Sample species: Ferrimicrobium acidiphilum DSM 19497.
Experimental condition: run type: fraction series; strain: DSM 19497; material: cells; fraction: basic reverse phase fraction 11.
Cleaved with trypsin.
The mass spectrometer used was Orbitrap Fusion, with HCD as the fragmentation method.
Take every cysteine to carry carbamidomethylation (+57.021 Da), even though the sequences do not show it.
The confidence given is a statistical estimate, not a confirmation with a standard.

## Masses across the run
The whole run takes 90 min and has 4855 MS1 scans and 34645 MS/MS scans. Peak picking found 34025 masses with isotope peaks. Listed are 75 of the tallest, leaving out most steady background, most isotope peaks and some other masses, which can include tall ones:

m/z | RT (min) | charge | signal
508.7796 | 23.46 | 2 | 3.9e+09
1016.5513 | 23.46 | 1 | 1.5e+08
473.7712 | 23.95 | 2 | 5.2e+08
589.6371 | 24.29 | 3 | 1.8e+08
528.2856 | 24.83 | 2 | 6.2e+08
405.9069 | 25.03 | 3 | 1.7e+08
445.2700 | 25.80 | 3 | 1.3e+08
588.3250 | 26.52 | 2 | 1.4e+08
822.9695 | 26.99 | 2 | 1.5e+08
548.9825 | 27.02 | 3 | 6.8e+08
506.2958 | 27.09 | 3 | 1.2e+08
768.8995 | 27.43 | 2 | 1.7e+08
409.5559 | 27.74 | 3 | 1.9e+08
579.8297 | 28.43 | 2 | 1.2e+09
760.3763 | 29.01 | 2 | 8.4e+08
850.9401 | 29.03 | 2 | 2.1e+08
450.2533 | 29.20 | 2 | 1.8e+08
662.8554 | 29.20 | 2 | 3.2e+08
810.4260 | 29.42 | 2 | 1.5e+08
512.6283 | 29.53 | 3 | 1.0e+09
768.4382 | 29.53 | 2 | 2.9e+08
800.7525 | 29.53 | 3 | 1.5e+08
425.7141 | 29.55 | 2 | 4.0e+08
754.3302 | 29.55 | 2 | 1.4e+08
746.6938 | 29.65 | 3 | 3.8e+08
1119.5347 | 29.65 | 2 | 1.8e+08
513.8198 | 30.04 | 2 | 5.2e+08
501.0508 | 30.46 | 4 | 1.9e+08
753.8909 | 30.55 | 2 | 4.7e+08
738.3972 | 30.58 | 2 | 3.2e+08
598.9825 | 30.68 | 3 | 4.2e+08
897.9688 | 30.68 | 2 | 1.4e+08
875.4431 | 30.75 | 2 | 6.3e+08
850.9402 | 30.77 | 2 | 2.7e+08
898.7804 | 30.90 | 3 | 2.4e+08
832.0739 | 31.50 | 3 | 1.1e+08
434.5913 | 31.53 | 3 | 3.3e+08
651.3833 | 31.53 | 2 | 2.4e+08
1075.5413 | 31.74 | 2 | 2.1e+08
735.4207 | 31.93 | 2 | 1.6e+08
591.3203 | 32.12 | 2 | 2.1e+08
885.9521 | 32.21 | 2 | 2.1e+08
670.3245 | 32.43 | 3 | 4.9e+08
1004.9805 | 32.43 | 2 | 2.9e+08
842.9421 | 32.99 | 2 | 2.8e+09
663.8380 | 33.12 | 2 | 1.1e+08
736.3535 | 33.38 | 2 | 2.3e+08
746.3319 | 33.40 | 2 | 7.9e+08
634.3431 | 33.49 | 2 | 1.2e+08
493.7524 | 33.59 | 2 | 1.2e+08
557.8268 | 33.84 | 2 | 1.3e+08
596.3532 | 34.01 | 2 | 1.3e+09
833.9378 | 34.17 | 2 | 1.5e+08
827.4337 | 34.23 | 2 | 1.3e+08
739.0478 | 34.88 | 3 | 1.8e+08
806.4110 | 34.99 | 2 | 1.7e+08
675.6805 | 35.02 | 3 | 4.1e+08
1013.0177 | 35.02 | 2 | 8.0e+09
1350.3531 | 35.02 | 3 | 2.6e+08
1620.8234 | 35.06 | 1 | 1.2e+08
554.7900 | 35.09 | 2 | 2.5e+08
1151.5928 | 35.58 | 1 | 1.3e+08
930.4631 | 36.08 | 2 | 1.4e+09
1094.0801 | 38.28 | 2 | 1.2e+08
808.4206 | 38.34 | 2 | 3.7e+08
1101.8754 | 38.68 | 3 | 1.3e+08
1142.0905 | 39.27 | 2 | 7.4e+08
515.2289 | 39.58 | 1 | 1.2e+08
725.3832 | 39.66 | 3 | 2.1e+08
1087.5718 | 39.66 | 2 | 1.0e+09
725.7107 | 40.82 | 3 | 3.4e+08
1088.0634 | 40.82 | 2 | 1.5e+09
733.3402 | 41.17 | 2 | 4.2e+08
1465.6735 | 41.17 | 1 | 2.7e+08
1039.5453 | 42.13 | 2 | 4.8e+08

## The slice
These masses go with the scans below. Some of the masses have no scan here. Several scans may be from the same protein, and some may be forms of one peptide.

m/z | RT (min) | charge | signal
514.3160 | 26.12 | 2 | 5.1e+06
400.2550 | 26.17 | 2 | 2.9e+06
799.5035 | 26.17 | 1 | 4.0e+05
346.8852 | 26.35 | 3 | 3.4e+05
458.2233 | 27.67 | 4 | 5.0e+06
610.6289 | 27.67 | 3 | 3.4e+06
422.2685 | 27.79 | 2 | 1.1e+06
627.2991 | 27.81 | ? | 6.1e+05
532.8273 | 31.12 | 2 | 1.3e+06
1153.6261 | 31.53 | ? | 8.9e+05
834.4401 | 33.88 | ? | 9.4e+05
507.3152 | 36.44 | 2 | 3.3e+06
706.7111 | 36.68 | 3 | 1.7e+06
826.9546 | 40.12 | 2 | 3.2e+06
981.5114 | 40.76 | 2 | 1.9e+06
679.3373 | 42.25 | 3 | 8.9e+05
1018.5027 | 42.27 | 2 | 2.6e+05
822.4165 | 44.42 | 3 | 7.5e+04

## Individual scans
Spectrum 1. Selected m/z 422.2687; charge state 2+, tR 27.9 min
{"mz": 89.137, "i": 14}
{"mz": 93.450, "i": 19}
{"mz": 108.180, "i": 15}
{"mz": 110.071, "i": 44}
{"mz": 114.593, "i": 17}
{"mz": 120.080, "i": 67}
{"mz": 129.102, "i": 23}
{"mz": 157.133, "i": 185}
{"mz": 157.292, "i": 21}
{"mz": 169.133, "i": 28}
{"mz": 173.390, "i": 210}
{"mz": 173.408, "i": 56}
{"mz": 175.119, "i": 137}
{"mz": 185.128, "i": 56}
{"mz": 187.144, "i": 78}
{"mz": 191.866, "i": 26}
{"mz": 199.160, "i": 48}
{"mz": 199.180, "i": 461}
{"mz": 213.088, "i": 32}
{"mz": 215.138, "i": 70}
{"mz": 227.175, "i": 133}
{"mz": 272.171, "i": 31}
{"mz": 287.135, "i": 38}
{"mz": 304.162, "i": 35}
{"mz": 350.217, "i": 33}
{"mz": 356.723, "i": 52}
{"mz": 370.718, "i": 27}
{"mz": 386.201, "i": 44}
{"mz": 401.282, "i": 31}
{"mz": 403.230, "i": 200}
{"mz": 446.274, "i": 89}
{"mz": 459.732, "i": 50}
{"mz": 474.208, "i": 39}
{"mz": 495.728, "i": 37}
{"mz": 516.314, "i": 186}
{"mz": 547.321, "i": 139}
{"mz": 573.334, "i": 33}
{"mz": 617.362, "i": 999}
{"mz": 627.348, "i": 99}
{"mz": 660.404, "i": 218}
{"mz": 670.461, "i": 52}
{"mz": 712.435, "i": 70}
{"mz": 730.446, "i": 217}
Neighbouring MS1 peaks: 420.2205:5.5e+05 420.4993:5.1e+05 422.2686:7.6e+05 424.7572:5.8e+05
Fragment annotation:
ion	m/z
y1 +R	175.119
y2 +E	304.162
y3 +V	403.230
y4 +L	516.314
y5 +T	617.362
y6 +L	730.446
b2 +LL	227.175
y2-NH3	287.135
y3-NH3	386.201
y6-H2O	712.435
y6-H2O++	356.723
a2	199.180
internal LT-CO	187.144
internal LT	215.138
Leading candidate: LLTLVER 99%

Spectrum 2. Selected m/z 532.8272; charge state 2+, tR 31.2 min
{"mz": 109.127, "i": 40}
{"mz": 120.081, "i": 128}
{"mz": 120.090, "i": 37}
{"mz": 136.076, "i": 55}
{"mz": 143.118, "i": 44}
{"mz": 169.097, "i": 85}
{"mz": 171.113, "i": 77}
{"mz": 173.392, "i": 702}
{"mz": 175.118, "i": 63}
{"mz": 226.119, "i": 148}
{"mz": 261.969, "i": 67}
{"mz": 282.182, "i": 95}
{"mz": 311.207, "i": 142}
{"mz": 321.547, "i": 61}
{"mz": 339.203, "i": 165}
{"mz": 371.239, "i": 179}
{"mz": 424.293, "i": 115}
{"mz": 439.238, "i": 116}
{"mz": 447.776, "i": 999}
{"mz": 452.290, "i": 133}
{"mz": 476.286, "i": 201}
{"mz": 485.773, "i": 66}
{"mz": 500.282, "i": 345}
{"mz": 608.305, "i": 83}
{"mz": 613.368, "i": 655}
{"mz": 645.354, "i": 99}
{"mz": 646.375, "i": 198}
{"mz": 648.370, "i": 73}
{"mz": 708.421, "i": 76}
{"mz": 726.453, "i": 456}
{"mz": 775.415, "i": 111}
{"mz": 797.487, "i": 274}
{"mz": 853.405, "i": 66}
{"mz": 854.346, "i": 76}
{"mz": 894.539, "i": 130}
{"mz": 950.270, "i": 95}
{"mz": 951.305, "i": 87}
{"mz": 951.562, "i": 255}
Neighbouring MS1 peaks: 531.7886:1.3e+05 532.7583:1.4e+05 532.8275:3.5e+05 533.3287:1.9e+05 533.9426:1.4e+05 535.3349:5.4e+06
Fragment annotation:
ion	m/z
y1 +R	175.118
y3 +PV	371.239
y4 +E	500.282
y5 +L	613.368
y6 +L	726.453
y7 +A	797.487
y8 +P	894.539
y8++	447.776
y9 +G	951.562
y9++	476.286
b2 +IG	171.113
b4 +PA	339.203
b5 +L	452.290
a2	143.118
a4	311.207
a5	424.293
internal PA	169.097
internal GPA	226.119
internal PAL	282.182
Leading candidate: IGPALLEPVR 99%

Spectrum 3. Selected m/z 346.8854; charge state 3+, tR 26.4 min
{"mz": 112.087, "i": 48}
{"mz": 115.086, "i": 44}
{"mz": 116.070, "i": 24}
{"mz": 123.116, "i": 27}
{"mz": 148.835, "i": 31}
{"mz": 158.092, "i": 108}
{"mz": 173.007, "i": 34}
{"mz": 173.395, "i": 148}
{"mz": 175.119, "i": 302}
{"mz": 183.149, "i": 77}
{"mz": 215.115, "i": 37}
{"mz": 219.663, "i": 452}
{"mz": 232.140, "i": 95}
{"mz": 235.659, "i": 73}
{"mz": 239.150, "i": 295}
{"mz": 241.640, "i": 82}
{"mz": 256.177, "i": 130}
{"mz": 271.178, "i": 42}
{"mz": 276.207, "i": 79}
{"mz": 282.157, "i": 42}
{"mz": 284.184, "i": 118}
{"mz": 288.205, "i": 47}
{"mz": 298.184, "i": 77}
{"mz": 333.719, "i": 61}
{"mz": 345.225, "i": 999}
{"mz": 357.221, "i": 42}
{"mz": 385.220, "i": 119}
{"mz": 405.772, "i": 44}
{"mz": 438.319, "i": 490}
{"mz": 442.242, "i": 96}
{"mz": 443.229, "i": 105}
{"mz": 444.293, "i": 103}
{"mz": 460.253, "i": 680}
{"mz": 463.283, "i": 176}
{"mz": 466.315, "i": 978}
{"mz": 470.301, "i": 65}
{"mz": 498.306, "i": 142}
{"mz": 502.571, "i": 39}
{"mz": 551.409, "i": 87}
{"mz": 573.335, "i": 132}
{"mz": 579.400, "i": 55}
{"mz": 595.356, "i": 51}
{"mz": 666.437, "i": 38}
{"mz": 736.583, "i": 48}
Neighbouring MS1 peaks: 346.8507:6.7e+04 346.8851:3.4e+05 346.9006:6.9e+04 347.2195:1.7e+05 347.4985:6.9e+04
Fragment annotation:
ion	m/z
y1 +R	175.119
y2 +L	288.205
y3 +G	345.225
y4 +D	460.253
y5 +L	573.335
b2 +VR	256.177
b4 +PL	466.315
b5 +L	579.400
y1-NH3	158.092
y2-NH3	271.178
y4-H2O	442.242
y4-NH3	443.229
b2-NH3	239.150
a4	438.319
imm(R-NH3)	112.087
Leading candidate: VRPLLDGLR 99%

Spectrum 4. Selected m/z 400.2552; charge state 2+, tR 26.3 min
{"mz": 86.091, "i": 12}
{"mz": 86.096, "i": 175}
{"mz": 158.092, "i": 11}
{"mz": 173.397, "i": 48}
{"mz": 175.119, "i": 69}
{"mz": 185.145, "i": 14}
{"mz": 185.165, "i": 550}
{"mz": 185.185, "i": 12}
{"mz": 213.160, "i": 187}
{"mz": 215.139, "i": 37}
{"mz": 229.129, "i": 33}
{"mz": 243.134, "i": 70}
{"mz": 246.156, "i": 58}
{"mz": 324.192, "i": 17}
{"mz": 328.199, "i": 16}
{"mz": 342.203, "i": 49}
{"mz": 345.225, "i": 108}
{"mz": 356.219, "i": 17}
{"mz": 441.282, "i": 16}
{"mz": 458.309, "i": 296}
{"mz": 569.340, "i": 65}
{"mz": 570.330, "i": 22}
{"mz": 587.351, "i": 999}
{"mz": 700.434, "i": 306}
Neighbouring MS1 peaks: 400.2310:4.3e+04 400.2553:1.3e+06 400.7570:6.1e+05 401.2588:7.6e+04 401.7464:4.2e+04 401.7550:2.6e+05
Fragment annotation:
ion	m/z
y1 +R	175.119
y2 +A	246.156
y3 +V	345.225
y4 +L	458.309
y5 +E	587.351
y6 +L	700.434
b2 +VL	213.160
b3 +E	342.203
y1-NH3	158.092
y2-NH3	229.129
y3-NH3	328.199
y4-NH3	441.282
y5-H2O	569.340
y5-NH3	570.330
b3-H2O	324.192
a2	185.165
internal LE-CO	215.139
internal LE	243.134
internal LEL	356.219
imm(L/I)	86.096
Leading candidate: VLELVAR 99%

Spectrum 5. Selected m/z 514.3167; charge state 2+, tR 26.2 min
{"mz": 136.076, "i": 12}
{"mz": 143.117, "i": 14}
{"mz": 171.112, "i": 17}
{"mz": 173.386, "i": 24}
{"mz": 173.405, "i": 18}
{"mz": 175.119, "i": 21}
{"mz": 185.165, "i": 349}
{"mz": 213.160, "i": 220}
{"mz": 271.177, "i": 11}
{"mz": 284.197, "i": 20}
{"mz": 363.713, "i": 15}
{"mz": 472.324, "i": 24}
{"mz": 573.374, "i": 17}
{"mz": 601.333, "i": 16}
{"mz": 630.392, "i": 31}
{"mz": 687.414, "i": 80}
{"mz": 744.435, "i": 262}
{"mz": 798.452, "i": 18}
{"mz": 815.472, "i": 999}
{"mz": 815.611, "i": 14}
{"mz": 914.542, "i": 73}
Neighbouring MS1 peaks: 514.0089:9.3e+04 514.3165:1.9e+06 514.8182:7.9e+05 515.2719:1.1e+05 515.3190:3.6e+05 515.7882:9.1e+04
Fragment annotation:
ion	m/z
y1 +R	175.119
y6	815.472
y7 +V	914.542
b2 +IV	213.160
y2-NH3	271.177
y6-NH3	798.452
a2	185.165
Leading candidate: IVREEILR 85% / anything else 15%

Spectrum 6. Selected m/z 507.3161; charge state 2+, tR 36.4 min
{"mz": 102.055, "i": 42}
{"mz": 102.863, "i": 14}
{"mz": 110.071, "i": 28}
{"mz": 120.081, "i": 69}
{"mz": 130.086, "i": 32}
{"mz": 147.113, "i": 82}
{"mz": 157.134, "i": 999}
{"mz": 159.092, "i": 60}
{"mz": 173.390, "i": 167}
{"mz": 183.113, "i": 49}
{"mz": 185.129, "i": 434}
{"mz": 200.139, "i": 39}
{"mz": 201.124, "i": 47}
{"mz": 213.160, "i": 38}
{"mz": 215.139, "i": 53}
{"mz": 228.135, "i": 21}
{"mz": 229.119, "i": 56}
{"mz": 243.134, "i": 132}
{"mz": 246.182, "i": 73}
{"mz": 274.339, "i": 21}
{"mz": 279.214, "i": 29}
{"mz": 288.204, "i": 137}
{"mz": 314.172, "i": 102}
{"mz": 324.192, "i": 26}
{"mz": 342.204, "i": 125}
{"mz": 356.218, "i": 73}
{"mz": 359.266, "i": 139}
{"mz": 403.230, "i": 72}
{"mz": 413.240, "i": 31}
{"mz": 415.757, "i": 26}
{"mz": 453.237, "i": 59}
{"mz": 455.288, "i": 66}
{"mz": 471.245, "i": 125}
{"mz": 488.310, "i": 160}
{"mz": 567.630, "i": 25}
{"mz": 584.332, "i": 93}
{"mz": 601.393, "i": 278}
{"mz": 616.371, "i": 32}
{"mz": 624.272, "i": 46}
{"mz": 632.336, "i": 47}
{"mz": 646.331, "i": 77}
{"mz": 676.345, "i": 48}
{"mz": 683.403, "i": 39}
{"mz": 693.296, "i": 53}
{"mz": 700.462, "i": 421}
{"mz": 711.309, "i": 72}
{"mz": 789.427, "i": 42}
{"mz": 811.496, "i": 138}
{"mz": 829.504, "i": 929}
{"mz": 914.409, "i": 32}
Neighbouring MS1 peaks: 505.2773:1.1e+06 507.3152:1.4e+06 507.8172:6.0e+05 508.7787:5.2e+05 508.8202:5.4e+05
Fragment annotation:
ion	m/z
y1 +K	147.113
y2 +V	246.182
y3 +L	359.266
y4 +E	488.310
y5 +L	601.393
y6 +V	700.462
y7 +E	829.504
b2 +AL	185.129
b3 +E	314.172
b4 +V	413.240
y1-NH3	130.086
y7-H2O	811.496
a2	157.134
internal EV-CO	201.124
internal VL	213.160
internal LE-CO	215.139
internal EV	229.119
internal LE	243.134
internal LEV-H2O	324.192
internal LEV	342.204
internal LEL	356.218
internal LEVL	455.288
internal EVLE	471.245
imm(E)	102.055
Leading candidate: ALEVLELVK 99%

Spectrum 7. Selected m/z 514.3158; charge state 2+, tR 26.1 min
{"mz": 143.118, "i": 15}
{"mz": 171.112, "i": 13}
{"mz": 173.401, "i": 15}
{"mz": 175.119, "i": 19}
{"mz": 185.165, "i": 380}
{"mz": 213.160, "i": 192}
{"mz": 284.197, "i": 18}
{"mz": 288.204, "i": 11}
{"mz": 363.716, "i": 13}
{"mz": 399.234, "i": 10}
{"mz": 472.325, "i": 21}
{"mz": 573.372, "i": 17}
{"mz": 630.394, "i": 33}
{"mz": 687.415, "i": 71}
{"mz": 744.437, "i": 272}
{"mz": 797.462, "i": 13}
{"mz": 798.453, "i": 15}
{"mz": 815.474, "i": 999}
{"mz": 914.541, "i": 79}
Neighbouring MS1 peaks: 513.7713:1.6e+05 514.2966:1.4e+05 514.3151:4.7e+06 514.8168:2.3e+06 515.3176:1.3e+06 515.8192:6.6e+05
The same precursor as scan 5 and at about the same time. Recurring here: scan 5's b2, y1, y6 and y7.
Fragment annotation:
ion	m/z
y1 +R	175.119
y2 +L	288.204
y6	815.474
y7 +V	914.541
b2 +IV	213.160
y6-H2O	797.462
y6-NH3	798.453
y6-H2O++	399.234
a2	185.165
Leading candidate: IVREEILR 85% / anything else 15%

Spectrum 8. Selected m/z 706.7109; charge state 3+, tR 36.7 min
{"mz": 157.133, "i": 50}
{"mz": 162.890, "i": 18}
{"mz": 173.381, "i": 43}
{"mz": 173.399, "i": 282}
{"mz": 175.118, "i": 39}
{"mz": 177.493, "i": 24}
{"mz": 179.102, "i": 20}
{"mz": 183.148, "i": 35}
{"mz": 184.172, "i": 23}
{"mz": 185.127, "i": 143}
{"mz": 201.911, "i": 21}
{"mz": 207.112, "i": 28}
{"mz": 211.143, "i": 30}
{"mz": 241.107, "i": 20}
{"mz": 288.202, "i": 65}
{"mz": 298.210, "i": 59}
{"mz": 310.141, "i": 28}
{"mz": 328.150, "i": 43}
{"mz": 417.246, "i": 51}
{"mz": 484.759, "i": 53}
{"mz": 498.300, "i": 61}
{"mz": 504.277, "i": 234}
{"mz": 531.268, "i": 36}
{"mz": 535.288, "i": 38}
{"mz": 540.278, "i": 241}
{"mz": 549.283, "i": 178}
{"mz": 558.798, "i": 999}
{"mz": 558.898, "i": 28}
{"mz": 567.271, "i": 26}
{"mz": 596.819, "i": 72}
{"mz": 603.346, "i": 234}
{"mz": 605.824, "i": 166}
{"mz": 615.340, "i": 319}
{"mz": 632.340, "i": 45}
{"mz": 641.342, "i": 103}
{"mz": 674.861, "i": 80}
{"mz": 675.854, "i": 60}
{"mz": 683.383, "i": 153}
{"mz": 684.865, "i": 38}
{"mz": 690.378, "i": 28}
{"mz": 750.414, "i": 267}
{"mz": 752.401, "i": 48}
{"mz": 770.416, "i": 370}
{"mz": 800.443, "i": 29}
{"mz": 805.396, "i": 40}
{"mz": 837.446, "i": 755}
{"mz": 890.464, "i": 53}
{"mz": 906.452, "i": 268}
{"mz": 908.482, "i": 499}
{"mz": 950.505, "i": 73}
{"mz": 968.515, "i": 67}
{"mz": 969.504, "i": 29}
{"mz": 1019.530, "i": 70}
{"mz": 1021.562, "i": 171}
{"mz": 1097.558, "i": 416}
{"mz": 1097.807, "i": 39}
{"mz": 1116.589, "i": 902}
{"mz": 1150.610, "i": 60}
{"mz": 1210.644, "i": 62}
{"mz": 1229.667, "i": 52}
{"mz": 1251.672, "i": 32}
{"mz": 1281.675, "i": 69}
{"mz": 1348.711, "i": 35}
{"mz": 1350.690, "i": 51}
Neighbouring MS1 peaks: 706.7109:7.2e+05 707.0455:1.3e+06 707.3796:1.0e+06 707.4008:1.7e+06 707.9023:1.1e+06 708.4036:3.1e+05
Fragment annotation:
ion	m/z
y1 +R	175.118
y2 +I	288.202
y3 +E	417.246
y4 +S	504.277
y5 +V	603.346
y6 +F	750.414
y7 +S	837.446
y8 +A	908.482
y9 +L	1021.562
y10 +E	1150.610
y12 +PT	1348.711
y12++	674.861
b4	498.300
b6 +GQ	683.383
b7 +S	770.416
b9 +PT	968.515
b9++	484.759
b10 +E	1097.558
b10++	549.283
b11 +L	1210.644
b11++	605.824
b12 +A	1281.675
b12++	641.342
b13++ +S	684.865
b7-H2O	752.401
b9-H2O	950.505
b10-H2O++	540.278
b11-H2O++	596.819
b12-H2O++	632.340
b13-H2O	1350.690
b13-H2O++	675.854
internal PTE-H2O	310.141
internal PTE	328.150
Leading candidate: RVLEGQSPTELASFVSEIR 99%
Another precursor seems to contribute: ALLPITDSVLSER (2+, m/z 707.40): b2 185.127, b3 298.210, y6 690.378, y8 906.452, y9 1019.530, y10 1116.589, y11 1229.667

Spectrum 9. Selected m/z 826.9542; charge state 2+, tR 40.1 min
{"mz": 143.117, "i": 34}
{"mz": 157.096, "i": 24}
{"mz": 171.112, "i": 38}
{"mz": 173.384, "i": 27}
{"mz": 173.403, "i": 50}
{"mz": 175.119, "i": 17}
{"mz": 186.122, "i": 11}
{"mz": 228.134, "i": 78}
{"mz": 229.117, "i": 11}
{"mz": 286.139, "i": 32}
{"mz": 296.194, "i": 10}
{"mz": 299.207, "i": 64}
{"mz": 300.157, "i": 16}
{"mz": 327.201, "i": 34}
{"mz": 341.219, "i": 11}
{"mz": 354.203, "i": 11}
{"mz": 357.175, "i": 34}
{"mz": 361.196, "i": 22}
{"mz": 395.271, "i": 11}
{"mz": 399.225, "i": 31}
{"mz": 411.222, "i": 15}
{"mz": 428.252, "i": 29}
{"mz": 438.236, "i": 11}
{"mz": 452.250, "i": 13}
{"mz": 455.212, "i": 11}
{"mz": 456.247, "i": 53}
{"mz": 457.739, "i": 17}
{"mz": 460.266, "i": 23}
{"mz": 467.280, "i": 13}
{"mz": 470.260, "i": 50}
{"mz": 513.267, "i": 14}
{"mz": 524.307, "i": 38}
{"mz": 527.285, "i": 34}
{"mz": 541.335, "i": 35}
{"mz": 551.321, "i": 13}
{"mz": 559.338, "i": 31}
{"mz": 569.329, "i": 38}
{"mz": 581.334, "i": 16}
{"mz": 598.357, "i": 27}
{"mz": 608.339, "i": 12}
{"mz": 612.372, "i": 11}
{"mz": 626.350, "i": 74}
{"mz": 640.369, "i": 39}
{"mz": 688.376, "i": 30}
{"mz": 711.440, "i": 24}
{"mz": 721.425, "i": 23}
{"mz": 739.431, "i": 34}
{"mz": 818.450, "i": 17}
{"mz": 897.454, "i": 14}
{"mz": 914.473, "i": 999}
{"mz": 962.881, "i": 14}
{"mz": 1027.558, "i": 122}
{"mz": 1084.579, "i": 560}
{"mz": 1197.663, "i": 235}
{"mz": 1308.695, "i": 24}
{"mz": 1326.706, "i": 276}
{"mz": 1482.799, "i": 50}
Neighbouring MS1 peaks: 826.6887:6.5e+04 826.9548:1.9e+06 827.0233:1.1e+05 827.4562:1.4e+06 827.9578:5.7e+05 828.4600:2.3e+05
Fragment annotation:
ion	m/z
y1 +R	175.119
y2 +W	361.196
y3 +V	460.266
y4 +V	559.338
y5 +E	688.376
y7 +PE	914.473
y7++	457.739
y8 +I	1027.558
y9 +G	1084.579
y10 +L	1197.663
y11 +E	1326.706
y13 +GV	1482.799
b2 +AV	171.112
b3 +G	228.134
b4 +V	327.201
b5 +E	456.247
b6 +L	569.329
b7 +G	626.350
b8 +I	739.431
y7-NH3	897.454
y11-H2O	1308.695
b5-H2O	438.236
b6-H2O	551.321
b7-H2O	608.339
b8-H2O	721.425
a2	143.117
a4	299.207
a5	428.252
a6	541.335
a7	598.357
a8	711.440
internal VG	157.096
internal VE	229.117
internal GVE	286.139
internal ELG	300.157
internal GVEL	399.225
internal PEEV	455.212
Leading candidate: AVGVELGIPEEVVWR 99%

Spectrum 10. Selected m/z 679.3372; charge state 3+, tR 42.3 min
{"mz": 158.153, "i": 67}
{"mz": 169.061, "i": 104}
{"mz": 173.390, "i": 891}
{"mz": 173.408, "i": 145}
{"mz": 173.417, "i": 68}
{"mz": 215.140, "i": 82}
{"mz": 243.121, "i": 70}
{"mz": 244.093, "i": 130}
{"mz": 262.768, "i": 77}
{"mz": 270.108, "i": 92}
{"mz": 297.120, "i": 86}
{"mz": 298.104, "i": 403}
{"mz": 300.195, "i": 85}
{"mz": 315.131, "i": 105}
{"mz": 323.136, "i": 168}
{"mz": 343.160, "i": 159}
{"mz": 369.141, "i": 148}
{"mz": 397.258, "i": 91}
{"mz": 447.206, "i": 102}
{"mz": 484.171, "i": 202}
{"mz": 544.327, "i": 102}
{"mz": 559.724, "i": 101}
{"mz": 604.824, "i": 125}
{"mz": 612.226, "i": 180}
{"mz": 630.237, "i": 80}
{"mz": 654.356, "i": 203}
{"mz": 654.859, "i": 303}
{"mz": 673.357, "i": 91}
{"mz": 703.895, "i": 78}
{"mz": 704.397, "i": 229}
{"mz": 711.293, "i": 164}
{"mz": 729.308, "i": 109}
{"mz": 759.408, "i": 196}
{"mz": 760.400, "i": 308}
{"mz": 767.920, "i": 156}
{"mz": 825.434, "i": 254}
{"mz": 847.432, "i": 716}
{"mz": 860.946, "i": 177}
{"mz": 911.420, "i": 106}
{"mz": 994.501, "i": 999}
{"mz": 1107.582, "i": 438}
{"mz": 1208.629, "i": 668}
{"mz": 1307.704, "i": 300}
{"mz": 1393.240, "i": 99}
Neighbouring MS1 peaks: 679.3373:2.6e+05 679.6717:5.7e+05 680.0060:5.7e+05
Fragment annotation:
ion	m/z
y3 +HIK	397.258
y4 +F	544.327
y6 +SQ[Deamidated]	760.400
y7 +S	847.432
y8 +F	994.501
y9 +L	1107.582
y10 +T	1208.629
y10++	604.824
y11 +V	1307.704
y11++	654.356
y12++ +V	703.895
y13++ +Q	767.920
y14++ +D	825.434
y15++ +A	860.946
b6	630.237
b7 +V	729.308
y13-NH3++	759.408
b2-H2O	169.061
b3-H2O	298.104
b4-H2O	369.141
b5-H2O	484.171
b6-H2O	612.226
b7-H2O	711.293
b9-H2O	911.420
internal TL	215.140
internal DQ	244.093
internal VVT	300.195
internal ADQ	315.131
internal DQV	343.160
y11++ 13C	654.859
Leading candidate: EGEADQVVTLFSSQ[Deamidated]FHIK 98%

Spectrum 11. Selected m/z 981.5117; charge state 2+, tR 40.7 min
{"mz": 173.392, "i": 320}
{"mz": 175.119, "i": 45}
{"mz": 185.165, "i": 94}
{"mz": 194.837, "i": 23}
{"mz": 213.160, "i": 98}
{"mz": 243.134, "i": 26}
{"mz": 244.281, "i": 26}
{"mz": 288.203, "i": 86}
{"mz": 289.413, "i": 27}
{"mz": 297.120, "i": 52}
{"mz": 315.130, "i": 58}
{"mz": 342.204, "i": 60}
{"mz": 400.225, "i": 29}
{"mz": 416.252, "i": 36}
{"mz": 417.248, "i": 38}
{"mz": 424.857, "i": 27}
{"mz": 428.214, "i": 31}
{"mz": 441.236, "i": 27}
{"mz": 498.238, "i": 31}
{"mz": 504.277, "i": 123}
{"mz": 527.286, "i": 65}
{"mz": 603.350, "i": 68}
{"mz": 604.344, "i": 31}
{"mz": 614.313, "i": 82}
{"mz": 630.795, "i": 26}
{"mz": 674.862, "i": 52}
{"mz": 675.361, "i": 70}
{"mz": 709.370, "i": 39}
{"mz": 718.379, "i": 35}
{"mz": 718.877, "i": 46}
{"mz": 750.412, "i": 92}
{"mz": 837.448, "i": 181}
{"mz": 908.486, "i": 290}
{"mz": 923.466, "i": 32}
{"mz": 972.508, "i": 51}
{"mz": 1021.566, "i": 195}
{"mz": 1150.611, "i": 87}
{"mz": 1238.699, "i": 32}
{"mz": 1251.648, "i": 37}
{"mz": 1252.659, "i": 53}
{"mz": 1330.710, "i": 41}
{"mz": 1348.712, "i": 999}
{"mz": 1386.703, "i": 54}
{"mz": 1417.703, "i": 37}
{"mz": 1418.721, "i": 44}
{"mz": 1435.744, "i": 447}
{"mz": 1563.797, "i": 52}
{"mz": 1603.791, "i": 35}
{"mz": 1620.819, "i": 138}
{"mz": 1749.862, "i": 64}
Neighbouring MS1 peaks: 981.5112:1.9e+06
Against scan 8, the neutral mass is about 156.10 Da lighter. Shared peaks include that scan's y5, y6, y7, y8, y9, y10, y12 and y12++. Shifted by that mass: scan 8's b4 to 342.204 (b3 here), b6 to 527.286 (b5 here), b7 to 614.313 (b6 here).
Fragment annotation:
ion	m/z
y1 +R	175.119
y2 +I	288.203
y3 +E	417.248
y4 +S	504.277
y5 +V	603.350
y6 +F	750.412
y7 +S	837.448
y8 +A	908.486
y9 +L	1021.566
y10 +E	1150.611
y11 +T	1251.648
y12 +P	1348.712
y12++	674.862
y13 +S	1435.744
y13++	718.379
y14 +Q	1563.797
y15 +G	1620.819
y16 +E	1749.862
b2 +VL	213.160
b3 +E	342.204
b5 +GQ	527.286
b6 +S	614.313
y3-NH3	400.225
y12-H2O	1330.710
y13-NH3	1418.721
y13-H2O++	709.370
y15-NH3	1603.791
y17-NH3++	923.466
a2	185.165
prec-H2O++	972.508
internal LE	243.134
internal EGQ-H2O	297.120
internal EGQ	315.130
internal LEGQ	428.214
internal PTEL	441.236
y12++ 13C	675.361
y13++ 13C	718.877
y11 13C	1252.659
Leading candidate: VLEGQSPTELASFVSEIR 99%

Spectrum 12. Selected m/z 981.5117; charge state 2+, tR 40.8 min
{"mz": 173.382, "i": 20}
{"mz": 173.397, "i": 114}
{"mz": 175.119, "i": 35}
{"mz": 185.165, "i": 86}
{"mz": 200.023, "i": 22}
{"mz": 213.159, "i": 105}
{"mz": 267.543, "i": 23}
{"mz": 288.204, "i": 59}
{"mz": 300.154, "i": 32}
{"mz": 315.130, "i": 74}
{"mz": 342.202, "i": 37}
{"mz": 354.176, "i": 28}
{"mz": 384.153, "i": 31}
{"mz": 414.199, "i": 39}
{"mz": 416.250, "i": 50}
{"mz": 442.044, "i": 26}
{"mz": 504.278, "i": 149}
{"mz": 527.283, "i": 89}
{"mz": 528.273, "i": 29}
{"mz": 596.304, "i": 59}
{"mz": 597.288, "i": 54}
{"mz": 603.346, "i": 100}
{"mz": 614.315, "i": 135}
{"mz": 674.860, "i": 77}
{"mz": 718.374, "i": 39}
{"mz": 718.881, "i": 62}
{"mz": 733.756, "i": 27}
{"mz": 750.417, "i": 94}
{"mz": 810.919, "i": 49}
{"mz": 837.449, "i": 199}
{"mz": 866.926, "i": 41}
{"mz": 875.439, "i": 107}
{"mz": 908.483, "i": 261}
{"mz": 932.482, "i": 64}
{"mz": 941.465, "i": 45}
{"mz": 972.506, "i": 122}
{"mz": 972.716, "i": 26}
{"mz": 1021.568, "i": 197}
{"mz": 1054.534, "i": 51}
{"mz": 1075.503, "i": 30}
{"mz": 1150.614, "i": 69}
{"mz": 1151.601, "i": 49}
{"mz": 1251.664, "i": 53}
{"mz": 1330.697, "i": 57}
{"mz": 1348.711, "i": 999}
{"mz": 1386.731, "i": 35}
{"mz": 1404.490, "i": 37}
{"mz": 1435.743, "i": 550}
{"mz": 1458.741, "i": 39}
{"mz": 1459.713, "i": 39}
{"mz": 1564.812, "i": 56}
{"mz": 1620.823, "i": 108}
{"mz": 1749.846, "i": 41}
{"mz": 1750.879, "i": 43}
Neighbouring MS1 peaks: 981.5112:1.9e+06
The same precursor as scan 11 and at about the same time. Shared peaks include scan 11's y10, y11, y12, y12++, y13, y13++, y15 and y16.
Fragment annotation:
ion	m/z
y1 +R	175.119
y2 +I	288.204
y4 +SE	504.278
y5 +V	603.346
y6 +F	750.417
y7 +S	837.449
y8 +A	908.483
y9 +L	1021.568
y10 +E	1150.614
y11 +T	1251.664
y12 +P	1348.711
y12++	674.860
y13 +S	1435.743
y13++	718.374
y15 +GQ	1620.823
y15++	810.919
y16 +E	1749.846
y16++	875.439
b2 +VL	213.159
b3 +E	342.202
b5 +GQ	527.283
b6 +S	614.315
b9 +PTE	941.465
b10 +L	1054.534
b14	1458.741
y12-H2O	1330.697
y16-NH3++	866.926
b6-H2O	596.304
b6-NH3	597.288
a2	185.165
prec-H2O++	972.506
internal LEG	300.154
internal EGQ	315.130
internal QSPT	414.199
y13++ 13C	718.881
Leading candidate: VLEGQSPTELASFVSEIR 99%

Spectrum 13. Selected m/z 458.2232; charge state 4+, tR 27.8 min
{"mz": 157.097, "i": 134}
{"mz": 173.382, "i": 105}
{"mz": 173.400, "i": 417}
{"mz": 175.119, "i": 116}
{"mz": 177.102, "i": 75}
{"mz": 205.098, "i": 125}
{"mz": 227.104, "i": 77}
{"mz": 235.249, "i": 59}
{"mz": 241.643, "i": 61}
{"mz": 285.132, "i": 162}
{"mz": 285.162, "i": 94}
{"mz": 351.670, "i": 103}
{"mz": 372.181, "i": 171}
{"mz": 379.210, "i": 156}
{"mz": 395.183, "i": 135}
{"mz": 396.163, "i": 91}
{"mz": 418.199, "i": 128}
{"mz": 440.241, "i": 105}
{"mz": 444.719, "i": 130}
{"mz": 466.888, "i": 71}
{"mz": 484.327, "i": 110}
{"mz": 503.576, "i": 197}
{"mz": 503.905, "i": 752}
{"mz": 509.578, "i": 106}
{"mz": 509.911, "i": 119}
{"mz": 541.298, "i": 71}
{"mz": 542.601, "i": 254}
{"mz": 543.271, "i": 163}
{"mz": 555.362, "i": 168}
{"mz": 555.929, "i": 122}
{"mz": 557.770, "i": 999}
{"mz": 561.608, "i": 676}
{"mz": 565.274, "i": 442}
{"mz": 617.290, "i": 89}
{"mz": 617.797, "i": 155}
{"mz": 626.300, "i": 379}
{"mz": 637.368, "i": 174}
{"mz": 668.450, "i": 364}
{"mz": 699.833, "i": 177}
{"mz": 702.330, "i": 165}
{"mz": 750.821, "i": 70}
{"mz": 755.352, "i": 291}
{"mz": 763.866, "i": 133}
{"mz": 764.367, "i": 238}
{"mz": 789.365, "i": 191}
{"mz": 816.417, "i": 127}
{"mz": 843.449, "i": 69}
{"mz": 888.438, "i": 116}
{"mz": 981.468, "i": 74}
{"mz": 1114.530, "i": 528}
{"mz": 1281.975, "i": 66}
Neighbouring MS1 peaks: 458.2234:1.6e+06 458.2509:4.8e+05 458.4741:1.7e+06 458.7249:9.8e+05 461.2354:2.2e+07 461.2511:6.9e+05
Fragment annotation:
ion	m/z
y1 +R	175.119
y3 +FG	379.210
y5 +GE	565.274
y6 +H	702.330
y6++	351.670
y7 +S	789.365
y7++	395.183
y8 +V	888.438
y8++	444.719
y10 +PE	1114.530
y10++	557.770
y10+++	372.181
y11++ +H	626.300
y12++ +F	699.833
y12+++	466.888
y13++ +Q	763.866
y13+++	509.578
y14+++ +V	542.601
y15+++ +G	561.608
b2 +FG	205.098
y11-H2O++	617.290
y13-NH3++	755.352
a2	177.102
internal GV	157.097
internal PE	227.104
y13+++ 13C	509.911
y13++ 13C	764.367
Leading candidate: FGVQFHPEVSHGEFGR 99%

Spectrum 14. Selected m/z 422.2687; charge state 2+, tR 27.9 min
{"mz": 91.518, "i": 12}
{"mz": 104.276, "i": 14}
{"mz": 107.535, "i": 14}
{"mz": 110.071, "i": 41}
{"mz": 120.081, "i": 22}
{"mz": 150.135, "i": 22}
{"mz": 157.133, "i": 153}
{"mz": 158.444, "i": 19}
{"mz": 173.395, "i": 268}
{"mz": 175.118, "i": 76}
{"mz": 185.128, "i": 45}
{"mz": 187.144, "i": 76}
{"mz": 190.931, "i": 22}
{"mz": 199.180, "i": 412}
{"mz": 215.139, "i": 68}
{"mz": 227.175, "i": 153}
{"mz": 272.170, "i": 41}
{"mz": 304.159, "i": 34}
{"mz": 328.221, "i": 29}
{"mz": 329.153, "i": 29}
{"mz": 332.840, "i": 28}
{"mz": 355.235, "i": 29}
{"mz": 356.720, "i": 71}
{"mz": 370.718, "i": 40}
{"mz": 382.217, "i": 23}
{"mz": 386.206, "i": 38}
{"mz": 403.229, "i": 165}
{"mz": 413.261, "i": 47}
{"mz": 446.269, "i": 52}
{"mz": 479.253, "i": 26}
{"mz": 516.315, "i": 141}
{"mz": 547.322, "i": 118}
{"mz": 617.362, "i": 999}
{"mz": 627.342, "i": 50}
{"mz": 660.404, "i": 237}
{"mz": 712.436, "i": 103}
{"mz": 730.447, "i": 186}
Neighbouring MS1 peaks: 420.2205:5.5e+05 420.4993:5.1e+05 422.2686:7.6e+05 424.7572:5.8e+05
The same precursor as scan 1 and at about the same time. Shared peaks include scan 1's b2, y1, y2, y3, y4, y5 and y6.
Fragment annotation:
ion	m/z
y1 +R	175.118
y2 +E	304.159
y3 +V	403.229
y4 +L	516.315
y5 +T	617.362
y6 +L	730.447
b2 +LL	227.175
b3 +T	328.221
y3-NH3	386.206
y6-H2O	712.436
y6-H2O++	356.720
a2	199.180
prec-H2O++	413.261
internal LT-CO	187.144
internal LT	215.139
Leading candidate: LLTLVER 99%

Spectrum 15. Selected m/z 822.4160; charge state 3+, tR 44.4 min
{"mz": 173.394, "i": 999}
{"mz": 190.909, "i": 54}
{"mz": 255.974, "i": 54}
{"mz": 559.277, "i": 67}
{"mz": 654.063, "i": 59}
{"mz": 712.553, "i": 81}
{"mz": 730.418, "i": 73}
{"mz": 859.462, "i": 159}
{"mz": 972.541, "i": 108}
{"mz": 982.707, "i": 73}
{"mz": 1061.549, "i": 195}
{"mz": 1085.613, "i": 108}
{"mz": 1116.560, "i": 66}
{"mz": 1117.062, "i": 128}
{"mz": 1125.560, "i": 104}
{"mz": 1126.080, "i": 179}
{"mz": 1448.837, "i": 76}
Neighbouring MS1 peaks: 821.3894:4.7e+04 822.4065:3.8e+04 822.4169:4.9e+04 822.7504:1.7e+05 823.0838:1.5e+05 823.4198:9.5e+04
Fragment annotation:
ion	m/z
y6	730.418
y7 +E	859.462
y8 +L	972.541
y9 +I	1085.613
y12 +HLL	1448.837
y17++	1061.549
y18++ +Q	1125.560
y18-H2O++	1116.560
y18-NH3++	1117.062
Leading candidate: SQQDN[Deamidated]EQWHLLILEELIAER 70% / SQQDNEQ[Deamidated]WHLLILEELIAER 15%

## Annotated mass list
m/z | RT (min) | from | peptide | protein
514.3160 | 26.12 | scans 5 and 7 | IVREEILR | guaA
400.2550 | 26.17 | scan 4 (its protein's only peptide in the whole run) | VLELVAR | Alternative oxidase (A0A0D8FVW5) (rests on one peptide)
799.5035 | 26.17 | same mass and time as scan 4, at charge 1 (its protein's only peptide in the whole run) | VLELVAR | Alternative oxidase (A0A0D8FVW5) (rests on one peptide)
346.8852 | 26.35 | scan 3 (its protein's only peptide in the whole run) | VRPLLDGLR | Nitrogen regulatory protein P-II (A0A0D8FXB3) (rests on one peptide)
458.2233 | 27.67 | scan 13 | FGVQFHPEVSHGEFGR | guaA
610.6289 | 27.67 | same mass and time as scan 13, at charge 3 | FGVQFHPEVSHGEFGR | guaA
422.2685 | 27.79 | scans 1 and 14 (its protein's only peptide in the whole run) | LLTLVER | rny (rests on one peptide)
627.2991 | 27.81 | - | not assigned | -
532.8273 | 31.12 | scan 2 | IGPALLEPVR | gsiA1
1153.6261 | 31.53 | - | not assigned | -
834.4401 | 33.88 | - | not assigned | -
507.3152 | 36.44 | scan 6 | ALEVLELVK | gsiA1
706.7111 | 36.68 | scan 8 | RVLEGQSPTELASFVSEIR | trpA
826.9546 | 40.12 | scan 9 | AVGVELGIPEEVVWR | guaA
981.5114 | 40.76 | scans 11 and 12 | VLEGQSPTELASFVSEIR | trpA
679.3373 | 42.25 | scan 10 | EGEADQVVTLFSSQ[Deamidated]FHIK | guaA
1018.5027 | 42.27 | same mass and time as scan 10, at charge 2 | EGEADQVVTLFSSQ[Deamidated]FHIK | guaA
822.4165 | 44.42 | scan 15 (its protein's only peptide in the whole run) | SQQDN[Deamidated]EQWHLLILEELIAER (uncertain) | Alternative oxidase (A0A0D8FVW5) (rests on one peptide)

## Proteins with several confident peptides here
- Scans 2 and 6: 2 peptides of Glutathione import ATP-binding protein GsiA (gsiA1, A0A0D8FYT6). These scans cover residues 132-140 and 451-460 of its 682 residues.
- Scans 4 and 15: 2 peptides of Alternative oxidase (FEAC_08720, A0A0D8FVW5). These scans cover residues 80-86 and 122-141 of its 248 residues.
- Scans 5, 7, 9, 10 and 13: 4 peptides of GMP synthase [glutamine-hydrolyzing] (guaA, A0A0D8FXT2). These scans cover residues 168-183, 259-276, 375-389 and 419-426 of its 515 residues.
- Scans 8, 11 and 12: 2 peptides of Tryptophan synthase alpha chain (trpA, A0A0D8FRM7). These scans cover residues 233-251 of its 258 residues.